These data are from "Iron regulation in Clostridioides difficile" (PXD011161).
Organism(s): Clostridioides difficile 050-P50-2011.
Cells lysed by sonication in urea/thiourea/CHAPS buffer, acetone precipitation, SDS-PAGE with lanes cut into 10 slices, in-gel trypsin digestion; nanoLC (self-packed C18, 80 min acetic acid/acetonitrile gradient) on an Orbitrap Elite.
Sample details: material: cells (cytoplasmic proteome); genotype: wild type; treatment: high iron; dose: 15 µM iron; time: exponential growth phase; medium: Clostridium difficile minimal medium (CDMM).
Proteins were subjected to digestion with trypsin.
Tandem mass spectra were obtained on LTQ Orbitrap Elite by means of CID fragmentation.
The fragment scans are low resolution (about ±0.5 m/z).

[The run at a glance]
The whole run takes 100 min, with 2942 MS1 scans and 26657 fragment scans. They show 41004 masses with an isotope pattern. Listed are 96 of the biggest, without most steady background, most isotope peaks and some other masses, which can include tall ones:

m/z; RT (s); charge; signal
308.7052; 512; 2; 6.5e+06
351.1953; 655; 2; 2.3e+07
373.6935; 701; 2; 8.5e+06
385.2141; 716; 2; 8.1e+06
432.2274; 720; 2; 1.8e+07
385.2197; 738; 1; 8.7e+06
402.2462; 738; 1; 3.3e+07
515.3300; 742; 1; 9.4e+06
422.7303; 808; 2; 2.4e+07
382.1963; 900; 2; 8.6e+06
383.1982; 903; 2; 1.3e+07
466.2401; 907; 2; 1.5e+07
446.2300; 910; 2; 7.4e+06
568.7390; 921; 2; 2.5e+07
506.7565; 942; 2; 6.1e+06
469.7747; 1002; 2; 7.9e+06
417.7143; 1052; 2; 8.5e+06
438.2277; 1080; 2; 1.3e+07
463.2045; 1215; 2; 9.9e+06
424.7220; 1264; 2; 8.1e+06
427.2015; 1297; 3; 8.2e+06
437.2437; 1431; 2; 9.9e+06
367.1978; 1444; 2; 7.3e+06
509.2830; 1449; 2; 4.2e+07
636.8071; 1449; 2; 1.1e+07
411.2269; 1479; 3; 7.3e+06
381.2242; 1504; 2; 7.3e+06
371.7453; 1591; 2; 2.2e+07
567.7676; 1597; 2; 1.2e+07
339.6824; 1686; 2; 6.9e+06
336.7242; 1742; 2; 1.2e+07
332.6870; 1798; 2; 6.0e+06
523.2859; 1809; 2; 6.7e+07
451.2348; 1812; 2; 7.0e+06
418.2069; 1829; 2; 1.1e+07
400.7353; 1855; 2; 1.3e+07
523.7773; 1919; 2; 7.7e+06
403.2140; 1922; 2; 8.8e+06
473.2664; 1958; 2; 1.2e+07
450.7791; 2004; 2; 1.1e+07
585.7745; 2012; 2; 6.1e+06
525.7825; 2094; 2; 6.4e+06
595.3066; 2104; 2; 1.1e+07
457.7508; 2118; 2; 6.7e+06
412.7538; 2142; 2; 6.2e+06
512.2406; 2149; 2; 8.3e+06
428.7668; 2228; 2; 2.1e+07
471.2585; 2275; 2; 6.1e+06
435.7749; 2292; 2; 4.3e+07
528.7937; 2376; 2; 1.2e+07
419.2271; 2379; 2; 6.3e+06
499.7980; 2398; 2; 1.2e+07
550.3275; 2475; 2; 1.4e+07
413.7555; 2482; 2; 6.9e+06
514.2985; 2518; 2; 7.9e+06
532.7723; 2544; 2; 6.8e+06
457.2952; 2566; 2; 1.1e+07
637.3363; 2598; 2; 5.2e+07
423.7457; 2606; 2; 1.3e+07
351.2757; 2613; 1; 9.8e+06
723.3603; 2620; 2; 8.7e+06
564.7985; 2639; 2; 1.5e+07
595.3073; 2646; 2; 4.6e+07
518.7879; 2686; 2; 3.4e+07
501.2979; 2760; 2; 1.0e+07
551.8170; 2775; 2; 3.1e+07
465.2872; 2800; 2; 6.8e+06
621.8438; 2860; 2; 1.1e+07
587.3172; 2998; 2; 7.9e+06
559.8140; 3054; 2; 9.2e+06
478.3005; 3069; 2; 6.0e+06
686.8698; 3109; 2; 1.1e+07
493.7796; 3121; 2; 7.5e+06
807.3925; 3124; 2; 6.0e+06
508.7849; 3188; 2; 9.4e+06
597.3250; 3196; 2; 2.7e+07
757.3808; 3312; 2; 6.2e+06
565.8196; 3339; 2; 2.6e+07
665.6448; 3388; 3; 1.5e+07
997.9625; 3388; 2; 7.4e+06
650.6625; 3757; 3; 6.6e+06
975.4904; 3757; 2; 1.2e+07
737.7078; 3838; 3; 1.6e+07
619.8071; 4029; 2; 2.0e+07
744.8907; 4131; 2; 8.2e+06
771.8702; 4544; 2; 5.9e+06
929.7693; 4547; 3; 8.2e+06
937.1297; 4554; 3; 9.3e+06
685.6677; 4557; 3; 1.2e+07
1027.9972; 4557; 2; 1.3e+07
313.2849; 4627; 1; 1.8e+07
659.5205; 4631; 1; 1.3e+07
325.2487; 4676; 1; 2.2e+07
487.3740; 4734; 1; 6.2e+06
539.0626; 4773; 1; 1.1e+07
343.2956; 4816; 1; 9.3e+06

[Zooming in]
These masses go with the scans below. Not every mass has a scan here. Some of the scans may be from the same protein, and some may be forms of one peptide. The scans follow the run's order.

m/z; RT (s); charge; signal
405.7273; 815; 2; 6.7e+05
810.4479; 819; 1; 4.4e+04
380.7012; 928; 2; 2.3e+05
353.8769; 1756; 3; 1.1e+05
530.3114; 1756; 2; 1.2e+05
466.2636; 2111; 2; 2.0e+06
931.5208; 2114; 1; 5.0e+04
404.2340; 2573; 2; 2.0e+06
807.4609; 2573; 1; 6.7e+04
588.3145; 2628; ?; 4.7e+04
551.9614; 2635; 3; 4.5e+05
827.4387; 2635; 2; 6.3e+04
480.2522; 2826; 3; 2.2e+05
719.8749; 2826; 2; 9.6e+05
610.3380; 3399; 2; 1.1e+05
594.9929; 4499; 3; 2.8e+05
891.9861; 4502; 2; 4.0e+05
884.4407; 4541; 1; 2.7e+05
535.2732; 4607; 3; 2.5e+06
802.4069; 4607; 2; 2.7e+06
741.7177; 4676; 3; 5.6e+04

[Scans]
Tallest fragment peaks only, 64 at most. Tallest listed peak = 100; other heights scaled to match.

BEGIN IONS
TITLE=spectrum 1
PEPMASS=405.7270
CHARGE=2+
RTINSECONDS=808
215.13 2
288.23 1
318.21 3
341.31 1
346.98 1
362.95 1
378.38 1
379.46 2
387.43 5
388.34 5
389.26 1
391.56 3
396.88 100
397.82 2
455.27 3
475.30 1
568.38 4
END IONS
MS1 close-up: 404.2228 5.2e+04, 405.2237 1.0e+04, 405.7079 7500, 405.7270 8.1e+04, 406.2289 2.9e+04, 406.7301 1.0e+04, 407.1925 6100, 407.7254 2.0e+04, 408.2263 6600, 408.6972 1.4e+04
Leading candidate: ELIHGNK (98%)
Annotation: 318.21 is y3 | 455.27 is y4 | 568.38 is y5 | 396.88 is p-H2O++

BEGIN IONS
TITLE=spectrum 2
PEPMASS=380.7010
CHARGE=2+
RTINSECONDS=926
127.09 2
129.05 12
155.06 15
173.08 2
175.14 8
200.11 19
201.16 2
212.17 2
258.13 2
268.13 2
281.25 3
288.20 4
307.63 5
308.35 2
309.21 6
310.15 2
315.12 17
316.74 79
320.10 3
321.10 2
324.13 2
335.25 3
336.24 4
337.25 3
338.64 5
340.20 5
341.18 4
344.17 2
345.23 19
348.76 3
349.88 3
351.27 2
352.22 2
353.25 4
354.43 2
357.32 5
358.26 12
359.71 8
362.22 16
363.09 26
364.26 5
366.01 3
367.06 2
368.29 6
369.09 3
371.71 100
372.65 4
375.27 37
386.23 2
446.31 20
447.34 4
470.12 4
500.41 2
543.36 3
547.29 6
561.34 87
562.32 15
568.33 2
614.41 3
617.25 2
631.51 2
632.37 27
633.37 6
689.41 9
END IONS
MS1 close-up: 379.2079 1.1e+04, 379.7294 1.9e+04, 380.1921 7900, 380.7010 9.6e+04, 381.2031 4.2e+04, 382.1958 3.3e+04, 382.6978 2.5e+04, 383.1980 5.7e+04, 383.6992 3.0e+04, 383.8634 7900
Leading candidate: AGAN[Deamidated]ASIR (99%)
Annotation: 175.14 is y1 | 288.20 is y2 | 375.27 is y3 | 446.31 is y4 | 561.34 is y5 | 632.37 is y6 | 316.74 is y6++ | 689.41 is y7 | 345.23 is y7++ | 129.05 is b2 | 200.11 is b3 | 315.12 is b4 | 386.23 is b5 | 357.32 is y3-H2O | 358.26 is y3-NH3 | 543.36 is y5-H2O | 614.41 is y6-H2O | 568.33 is b7-H2O | 371.71 is p-H2O++ | 447.34 is y4 isotope | 562.32 is y5 isotope | 633.37 is y6 isotope

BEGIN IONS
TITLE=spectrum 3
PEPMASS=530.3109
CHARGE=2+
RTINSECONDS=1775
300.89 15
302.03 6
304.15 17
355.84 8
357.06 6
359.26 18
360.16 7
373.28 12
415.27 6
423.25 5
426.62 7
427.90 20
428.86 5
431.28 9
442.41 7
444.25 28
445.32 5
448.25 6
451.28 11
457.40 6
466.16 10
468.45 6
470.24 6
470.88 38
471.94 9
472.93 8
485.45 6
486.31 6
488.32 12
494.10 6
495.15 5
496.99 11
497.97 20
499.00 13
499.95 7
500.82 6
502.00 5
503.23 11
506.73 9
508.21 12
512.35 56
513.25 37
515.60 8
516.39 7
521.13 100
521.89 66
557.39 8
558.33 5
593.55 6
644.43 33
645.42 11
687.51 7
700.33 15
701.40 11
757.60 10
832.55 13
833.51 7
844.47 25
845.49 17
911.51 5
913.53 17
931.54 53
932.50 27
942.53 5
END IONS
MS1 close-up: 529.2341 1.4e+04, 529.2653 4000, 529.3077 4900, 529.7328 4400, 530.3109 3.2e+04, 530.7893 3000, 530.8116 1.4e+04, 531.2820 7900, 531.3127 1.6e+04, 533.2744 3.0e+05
Leading candidate: KSSLSIATPR (99%)
Annotation: 373.28 is y3 | 444.25 is y4 | 557.39 is y5 | 644.43 is y6 | 757.60 is y7 | 844.47 is y8 | 931.54 is y9 | 503.23 is b5 | 687.51 is b7 | 913.53 is y9-H2O | 521.13 is p-H2O++ | 445.32 is y4 isotope | 645.42 is y6 isotope | 845.49 is y8 isotope | 932.50 is y9 isotope

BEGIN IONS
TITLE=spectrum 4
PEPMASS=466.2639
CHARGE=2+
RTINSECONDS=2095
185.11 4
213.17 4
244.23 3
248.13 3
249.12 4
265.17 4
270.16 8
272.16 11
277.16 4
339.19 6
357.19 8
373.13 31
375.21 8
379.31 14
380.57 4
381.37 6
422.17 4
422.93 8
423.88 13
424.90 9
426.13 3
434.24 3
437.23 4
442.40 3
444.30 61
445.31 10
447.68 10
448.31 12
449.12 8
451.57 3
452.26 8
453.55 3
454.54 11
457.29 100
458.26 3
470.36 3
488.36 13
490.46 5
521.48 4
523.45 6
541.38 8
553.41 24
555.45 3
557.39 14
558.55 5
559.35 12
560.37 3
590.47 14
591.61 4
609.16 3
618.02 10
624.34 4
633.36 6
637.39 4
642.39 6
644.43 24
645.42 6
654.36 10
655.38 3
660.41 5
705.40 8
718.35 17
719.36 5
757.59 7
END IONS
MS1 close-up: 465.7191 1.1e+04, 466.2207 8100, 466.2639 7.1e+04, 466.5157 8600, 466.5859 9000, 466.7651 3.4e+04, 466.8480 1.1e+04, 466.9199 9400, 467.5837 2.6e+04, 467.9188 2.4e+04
Against scan 3, this peptide measures about 128.09 Da lighter. Recurring here: scan 3's y3, y4, y5 and y6. Moved by the same mass: that scan's b5 to 375.21 (b4 here), b7 to 559.35 (b6 here).
Leading candidate: SSLSIATPR (99%)
Annotation: 272.16 is y2 | 373.13 is y3 | 444.30 is y4 | 557.39 is y5 | 644.43 is y6 | 379.31 is y7++ | 422.93 is y8++ | 375.21 is b4 | 488.36 is b5 | 559.35 is b6 | 660.41 is b7 | 270.16 is b3-H2O | 357.19 is b4-H2O | 470.36 is b5-H2O | 541.38 is b6-H2O | 642.39 is b7-H2O | 457.29 is p-H2O++ | 445.31 is y4 isotope | 558.55 is y5 isotope | 560.37 is b6 isotope | 645.42 is y6 isotope

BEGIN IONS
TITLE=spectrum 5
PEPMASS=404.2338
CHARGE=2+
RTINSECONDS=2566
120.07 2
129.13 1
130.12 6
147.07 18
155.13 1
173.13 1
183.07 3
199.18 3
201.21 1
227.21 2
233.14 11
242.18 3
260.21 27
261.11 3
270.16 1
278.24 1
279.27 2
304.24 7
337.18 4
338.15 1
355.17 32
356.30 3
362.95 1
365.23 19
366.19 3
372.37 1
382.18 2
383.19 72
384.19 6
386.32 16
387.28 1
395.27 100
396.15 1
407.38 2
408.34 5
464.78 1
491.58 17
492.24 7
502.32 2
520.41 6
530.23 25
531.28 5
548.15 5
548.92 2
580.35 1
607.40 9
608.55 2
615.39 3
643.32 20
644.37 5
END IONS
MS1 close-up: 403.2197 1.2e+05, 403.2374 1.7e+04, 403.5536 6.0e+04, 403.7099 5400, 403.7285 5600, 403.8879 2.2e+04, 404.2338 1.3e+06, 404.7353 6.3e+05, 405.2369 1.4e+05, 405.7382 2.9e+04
Leading candidate: EASIFIK (95%)
Annotation: 147.07 is y1 | 260.21 is y2 | 407.38 is y3 | 520.41 is y4 | 607.40 is y5 | 304.24 is y5++ | 548.15 is b5 | 130.12 is y1-NH3 | 242.18 is y2-H2O | 183.07 is b2-H2O | 383.19 is b4-H2O | 530.23 is b5-H2O | 643.32 is b6-H2O | 395.27 is p-H2O++ | 120.07 is imm(F) | 384.19 is b4-H2O isotope | 531.28 is b5-H2O isotope | 608.55 is y5 isotope | 644.37 is b6-H2O isotope

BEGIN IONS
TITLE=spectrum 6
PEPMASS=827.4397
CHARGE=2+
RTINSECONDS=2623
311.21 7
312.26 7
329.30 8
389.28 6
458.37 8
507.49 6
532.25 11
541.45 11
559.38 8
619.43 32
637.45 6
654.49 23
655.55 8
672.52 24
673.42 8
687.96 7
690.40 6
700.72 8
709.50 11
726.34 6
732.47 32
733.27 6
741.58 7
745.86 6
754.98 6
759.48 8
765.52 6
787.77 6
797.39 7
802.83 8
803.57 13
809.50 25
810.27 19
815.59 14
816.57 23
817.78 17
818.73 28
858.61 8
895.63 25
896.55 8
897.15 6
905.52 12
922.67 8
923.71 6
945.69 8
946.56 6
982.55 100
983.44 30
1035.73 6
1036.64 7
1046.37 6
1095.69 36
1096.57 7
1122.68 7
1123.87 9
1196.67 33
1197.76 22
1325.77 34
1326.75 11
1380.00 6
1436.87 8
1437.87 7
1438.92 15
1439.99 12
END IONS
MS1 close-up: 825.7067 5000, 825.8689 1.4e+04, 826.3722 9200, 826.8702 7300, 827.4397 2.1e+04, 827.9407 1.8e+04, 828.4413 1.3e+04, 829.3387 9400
Leading candidate: SKIETISYISQGEAK (99%)
Annotation: 532.25 is y5 | 619.43 is y6 | 732.47 is y7 | 895.63 is y8 | 982.55 is y9 | 1095.69 is y10 | 1196.67 is y11 | 1325.77 is y12 | 1438.92 is y13 | 458.37 is b4 | 559.38 is b5 | 672.52 is b6 | 759.48 is b7 | 922.67 is b8 | 1035.73 is b9 | 1122.68 is b10 | 1436.87 is b13 | 311.21 is b3-H2O | 312.26 is b3-NH3 | 541.45 is b5-H2O | 654.49 is b6-H2O | 741.58 is b7-H2O | 905.52 is b8-NH3 | 818.73 is p-H2O++ | 673.42 is b6 isotope | 896.55 is y8 isotope | 923.71 is b8 isotope | 983.44 is y9 isotope | 1096.57 is y10 isotope | 1197.76 is y11 isotope | 1326.75 is y12 isotope | 1437.87 is b13 isotope | 1439.99 is y13 isotope

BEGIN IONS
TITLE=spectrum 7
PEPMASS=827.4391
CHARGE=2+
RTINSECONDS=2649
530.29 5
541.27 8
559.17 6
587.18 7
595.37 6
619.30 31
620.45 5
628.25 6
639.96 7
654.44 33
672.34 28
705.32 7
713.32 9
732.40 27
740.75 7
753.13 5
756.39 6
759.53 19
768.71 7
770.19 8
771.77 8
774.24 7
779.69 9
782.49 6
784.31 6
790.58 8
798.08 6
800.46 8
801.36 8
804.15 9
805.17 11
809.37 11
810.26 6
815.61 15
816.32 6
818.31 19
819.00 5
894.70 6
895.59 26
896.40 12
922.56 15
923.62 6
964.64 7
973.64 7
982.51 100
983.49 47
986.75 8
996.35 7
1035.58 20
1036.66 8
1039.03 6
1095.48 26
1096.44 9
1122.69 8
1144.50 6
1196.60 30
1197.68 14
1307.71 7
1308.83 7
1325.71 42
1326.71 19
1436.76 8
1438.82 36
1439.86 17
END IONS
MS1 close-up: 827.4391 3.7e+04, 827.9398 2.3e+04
The same precursor as scan 6 and at about the same time. Recurring here: scan 6's y6, y7, y8, y9, y10, y11, y12 and y13.
Leading candidate: SKIETISYISQGEAK (99%)
Annotation: 619.30 is y6 | 732.40 is y7 | 895.59 is y8 | 982.51 is y9 | 1095.48 is y10 | 1196.60 is y11 | 1325.71 is y12 | 1438.82 is y13 | 672.34 is b6 | 759.53 is b7 | 922.56 is b8 | 1035.58 is b9 | 1122.69 is b10 | 1436.76 is b13 | 541.27 is b5-H2O | 654.44 is b6-H2O or b12++ | 818.31 is p-H2O++ | 620.45 is y6 isotope | 896.40 is y8 isotope | 923.62 is b8 isotope | 983.49 is y9 isotope | 1036.66 is b9 isotope | 1096.44 is y10 isotope | 1197.68 is y11 isotope | 1326.71 is y12 isotope | 1439.86 is y13 isotope

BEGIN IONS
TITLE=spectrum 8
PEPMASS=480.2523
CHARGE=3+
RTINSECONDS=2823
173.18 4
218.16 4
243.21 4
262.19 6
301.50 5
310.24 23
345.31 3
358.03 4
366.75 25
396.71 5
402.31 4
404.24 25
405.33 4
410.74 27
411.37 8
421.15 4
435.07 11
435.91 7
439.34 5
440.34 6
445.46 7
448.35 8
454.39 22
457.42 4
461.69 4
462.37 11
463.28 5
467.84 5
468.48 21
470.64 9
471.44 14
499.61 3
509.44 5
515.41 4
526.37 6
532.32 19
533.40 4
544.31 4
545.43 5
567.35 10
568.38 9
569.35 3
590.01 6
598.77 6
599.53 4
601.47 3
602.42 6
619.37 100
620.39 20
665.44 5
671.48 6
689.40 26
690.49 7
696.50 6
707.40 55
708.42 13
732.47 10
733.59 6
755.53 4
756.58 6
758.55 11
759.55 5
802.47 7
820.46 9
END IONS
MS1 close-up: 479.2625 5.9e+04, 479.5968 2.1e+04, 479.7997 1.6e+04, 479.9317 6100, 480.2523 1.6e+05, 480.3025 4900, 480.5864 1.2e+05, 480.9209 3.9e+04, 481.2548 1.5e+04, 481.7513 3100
Against scan 7, this peptide measures about 215.13 Da lighter. The peaks in common include scan 7's y6 and y7. Moved by the same mass: that scan's b6 to 457.42 (b4 here), b7 to 544.31 (b5 here), b8 to 707.40 (b6 here), b9 to 820.46 (b7 here).
Leading candidate: IETISYISQGEAK (99%)
Annotation: 218.16 is y2 | 404.24 is y4 | 532.32 is y5 | 619.37 is y6 | 310.24 is y6++ | 732.47 is y7 | 366.75 is y7++ | 448.35 is y8++ | 243.21 is b2 | 457.42 is b4 | 544.31 is b5 | 707.40 is b6 | 820.46 is b7 | 410.74 is b7++ | 454.39 is b8++ | 526.37 is b5-H2O | 689.40 is b6-H2O | 802.47 is b7-H2O | 405.33 is y4 isotope | 533.40 is y5 isotope | 620.39 is y6 isotope | 690.49 is b6-H2O isotope | 708.42 is b6 isotope

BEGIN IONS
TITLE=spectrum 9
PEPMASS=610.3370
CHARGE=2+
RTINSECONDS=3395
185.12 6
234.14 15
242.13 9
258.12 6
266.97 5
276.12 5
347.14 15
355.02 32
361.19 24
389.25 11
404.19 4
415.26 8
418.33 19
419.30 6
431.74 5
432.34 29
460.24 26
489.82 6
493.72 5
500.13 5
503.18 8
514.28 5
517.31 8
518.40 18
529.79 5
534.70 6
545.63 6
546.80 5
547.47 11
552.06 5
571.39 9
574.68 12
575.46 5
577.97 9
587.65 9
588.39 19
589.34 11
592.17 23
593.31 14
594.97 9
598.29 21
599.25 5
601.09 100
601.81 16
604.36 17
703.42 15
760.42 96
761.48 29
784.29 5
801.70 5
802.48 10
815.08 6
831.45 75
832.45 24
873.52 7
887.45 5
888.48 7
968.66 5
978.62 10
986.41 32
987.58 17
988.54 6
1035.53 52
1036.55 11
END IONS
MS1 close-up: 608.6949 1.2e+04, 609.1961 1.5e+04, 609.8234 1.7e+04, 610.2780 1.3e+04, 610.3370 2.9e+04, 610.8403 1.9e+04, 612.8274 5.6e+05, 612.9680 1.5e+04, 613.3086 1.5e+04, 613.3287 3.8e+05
Leading candidate: ALGFAGVGEAISK (99%)
Annotation: 234.14 is y2 | 347.14 is y3 | 418.33 is y4 | 604.36 is y6 | 703.42 is y7 | 760.42 is y8 | 831.45 is y9 | 978.62 is y10 | 489.82 is y10++ | 1035.53 is y11 | 518.40 is y11++ | 185.12 is b2 | 242.13 is b3 | 389.25 is b4 | 460.24 is b5 | 517.31 is b6 | 802.48 is b9 | 873.52 is b10 | 986.41 is b11 | 598.29 is b7-H2O | 968.66 is b11-H2O | 361.19 is a4 | 432.34 is a5 | 588.39 is a7 | 601.09 is p-H2O++ | 419.30 is y4 isotope | 599.25 is b7-H2O isotope | 761.48 is y8 isotope | 832.45 is y9 isotope | 987.58 is b11 isotope | 1036.55 is y11 isotope

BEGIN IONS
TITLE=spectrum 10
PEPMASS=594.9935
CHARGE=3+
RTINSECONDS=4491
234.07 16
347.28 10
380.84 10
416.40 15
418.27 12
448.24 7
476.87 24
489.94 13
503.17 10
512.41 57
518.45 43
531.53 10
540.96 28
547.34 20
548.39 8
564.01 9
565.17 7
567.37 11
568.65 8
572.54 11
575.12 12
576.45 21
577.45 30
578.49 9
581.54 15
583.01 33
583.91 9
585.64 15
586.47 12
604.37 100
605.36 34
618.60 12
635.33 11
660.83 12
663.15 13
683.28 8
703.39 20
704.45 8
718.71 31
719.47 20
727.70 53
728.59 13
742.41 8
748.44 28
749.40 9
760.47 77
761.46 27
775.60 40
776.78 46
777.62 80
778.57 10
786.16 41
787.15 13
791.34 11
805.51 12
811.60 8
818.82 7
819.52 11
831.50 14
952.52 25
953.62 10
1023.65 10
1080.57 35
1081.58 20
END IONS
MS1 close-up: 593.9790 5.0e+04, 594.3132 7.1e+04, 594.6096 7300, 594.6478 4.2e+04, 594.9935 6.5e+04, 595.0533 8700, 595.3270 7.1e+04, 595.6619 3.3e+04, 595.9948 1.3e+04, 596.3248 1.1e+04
Against scan 9, this peptide measures about 563.30 Da heavier. Shared peaks include that scan's y3, y4, y6, y7, y8, y9, y10++ and y11++. Moved by the same mass: that scan's b2 to 748.44 (b7 here), b3 to 805.51 (b8 here), b4 to 952.52 (b9 here), b5 to 1023.65 (b10 here), b6 to 1080.57 (b11 here).
Leading candidate: VLSTYALGFAGVGEAISK (99%)
Annotation: 234.07 is y2 | 347.28 is y3 | 418.27 is y4 | 547.34 is y5 | 604.37 is y6 | 703.39 is y7 | 760.47 is y8 | 380.84 is y8++ | 831.50 is y9 | 416.40 is y9++ | 489.94 is y10++ | 518.45 is y11++ | 575.12 is y12++ | 786.16 is y16++ | 635.33 is b6 | 748.44 is b7 | 805.51 is b8 | 952.52 is b9 | 476.87 is b9++ | 1023.65 is b10 | 512.41 is b10++ | 1080.57 is b11 | 540.96 is b11++ | 718.71 is b15++ | 775.60 is b16++ | 818.82 is b17++ | 581.54 is b12-H2O++ | 548.39 is y5 isotope | 605.36 is y6 isotope | 704.45 is y7 isotope | 749.40 is b7 isotope | 761.46 is y8 isotope | 953.62 is b9 isotope | 1081.58 is b11 isotope

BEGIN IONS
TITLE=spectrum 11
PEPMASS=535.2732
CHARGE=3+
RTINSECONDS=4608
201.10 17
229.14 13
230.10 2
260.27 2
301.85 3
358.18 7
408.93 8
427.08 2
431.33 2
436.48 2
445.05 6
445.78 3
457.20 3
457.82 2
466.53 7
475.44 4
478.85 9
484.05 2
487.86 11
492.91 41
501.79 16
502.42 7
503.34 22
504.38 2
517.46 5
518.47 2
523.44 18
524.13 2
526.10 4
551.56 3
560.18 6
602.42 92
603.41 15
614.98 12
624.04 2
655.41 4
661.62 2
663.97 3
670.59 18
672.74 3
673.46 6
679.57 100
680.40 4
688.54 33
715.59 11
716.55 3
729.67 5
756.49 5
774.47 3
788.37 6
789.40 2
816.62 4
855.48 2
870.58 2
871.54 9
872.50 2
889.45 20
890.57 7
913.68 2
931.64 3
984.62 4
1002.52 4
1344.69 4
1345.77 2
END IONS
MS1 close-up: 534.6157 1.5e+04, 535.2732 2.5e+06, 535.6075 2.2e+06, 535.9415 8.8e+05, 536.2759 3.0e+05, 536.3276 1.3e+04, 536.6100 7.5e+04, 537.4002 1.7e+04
Leading candidate: DIEDSIDTIVNEIK (99%)
Annotation: 260.27 is y2 | 503.34 is y4 | 602.42 is y5 | 301.85 is y5++ | 715.59 is y6 | 816.62 is y7 | 408.93 is y7++ | 931.64 is y8 | 466.53 is y8++ | 624.04 is y11++ | 688.54 is y12++ | 229.14 is b2 | 358.18 is b3 | 560.18 is b5 | 788.37 is b7 | 889.45 is b8 | 1002.52 is b9 | 501.79 is b9++ | 551.56 is b10++ | 1344.69 is b12 | 614.98 is y11-H2O++ | 679.57 is y12-H2O++ | 655.41 is b6-H2O | 492.91 is b9-H2O++ | 663.97 is b12-H2O++ | 201.10 is a2 | 504.38 is y4 isotope | 603.41 is y5 isotope | 716.55 is y6 isotope | 789.40 is b7 isotope | 890.57 is b8 isotope | 1345.77 is b12 isotope

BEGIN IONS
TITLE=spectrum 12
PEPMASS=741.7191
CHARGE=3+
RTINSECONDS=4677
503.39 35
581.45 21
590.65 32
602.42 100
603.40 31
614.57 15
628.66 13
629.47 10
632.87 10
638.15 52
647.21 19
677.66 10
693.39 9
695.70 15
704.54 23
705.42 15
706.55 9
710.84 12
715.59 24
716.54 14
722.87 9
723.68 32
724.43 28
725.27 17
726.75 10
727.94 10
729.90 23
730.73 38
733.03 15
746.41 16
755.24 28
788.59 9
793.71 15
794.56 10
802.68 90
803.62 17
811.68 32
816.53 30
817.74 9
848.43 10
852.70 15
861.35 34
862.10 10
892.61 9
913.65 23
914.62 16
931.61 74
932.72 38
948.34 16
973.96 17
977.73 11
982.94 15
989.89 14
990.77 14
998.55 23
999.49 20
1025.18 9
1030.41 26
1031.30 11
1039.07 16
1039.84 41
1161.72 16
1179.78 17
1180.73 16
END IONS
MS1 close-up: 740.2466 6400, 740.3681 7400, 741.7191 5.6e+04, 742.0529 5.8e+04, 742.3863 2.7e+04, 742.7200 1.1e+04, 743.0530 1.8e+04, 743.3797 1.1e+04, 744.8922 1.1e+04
Compared with scan 11, the neutral mass is about 619.34 Da heavier. Shared peaks include that scan's y4, y5, y6, y7 and y8. Shifted by that mass, divided by the ion's charge: scan 11's b9++ to 811.68 (b14++ here), b10++ to 861.35 (b15++ here), y12++ to 998.55 (y17++ here).
Leading candidate: NLTYKDIEDSIDTIVNEIK (99%)
Annotation: 503.39 is y4 | 602.42 is y5 | 715.59 is y6 | 816.53 is y7 | 931.61 is y8 | 802.68 is y14++ | 948.34 is y16++ | 998.55 is y17++ | 590.65 is b10++ | 704.54 is b12++ | 811.68 is b14++ | 861.35 is b15++ | 1039.07 is b18++ | 638.15 is b11-H2O++ | 603.40 is y5 isotope | 716.54 is y6 isotope | 932.72 is y8 isotope

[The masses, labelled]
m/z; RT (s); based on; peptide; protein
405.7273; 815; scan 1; ELIHGNK; purL
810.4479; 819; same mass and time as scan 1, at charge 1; ELIHGNK; purL
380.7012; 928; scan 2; AGAN[Deamidated]ASIR; purL
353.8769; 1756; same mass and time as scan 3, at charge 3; KSSLSIATPR; purL
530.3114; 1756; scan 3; KSSLSIATPR; purL
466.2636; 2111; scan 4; SSLSIATPR; purL
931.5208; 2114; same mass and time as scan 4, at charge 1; SSLSIATPR; purL
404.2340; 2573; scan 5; EASIFIK; purL
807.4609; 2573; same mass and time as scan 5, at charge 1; EASIFIK; purL
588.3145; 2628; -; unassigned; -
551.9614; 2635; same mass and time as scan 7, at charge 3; SKIETISYISQGEAK; purL
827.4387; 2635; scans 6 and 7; SKIETISYISQGEAK; purL
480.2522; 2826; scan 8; IETISYISQGEAK; purL
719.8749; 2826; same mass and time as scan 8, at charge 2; IETISYISQGEAK; purL
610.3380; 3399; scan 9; ALGFAGVGEAISK; purL
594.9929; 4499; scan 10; VLSTYALGFAGVGEAISK; purL
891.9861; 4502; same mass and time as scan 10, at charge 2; VLSTYALGFAGVGEAISK; purL
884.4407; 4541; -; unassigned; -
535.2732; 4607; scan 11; DIEDSIDTIVNEIK; purL
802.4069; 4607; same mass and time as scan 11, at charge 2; DIEDSIDTIVNEIK; purL
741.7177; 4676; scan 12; NLTYKDIEDSIDTIVNEIK; purL

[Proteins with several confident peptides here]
- Scans 1, 2, 3, 4, 5, 6, 7, 8, 9, 10, 11 and 12: 11 peptides of Phosphoribosylformylglycinamidine synthase (purL, Q18CW3). These scans cover residues 864-888, 946-952, 982-1006, 1028-1035 and 1039-1057 of its 1268 residues.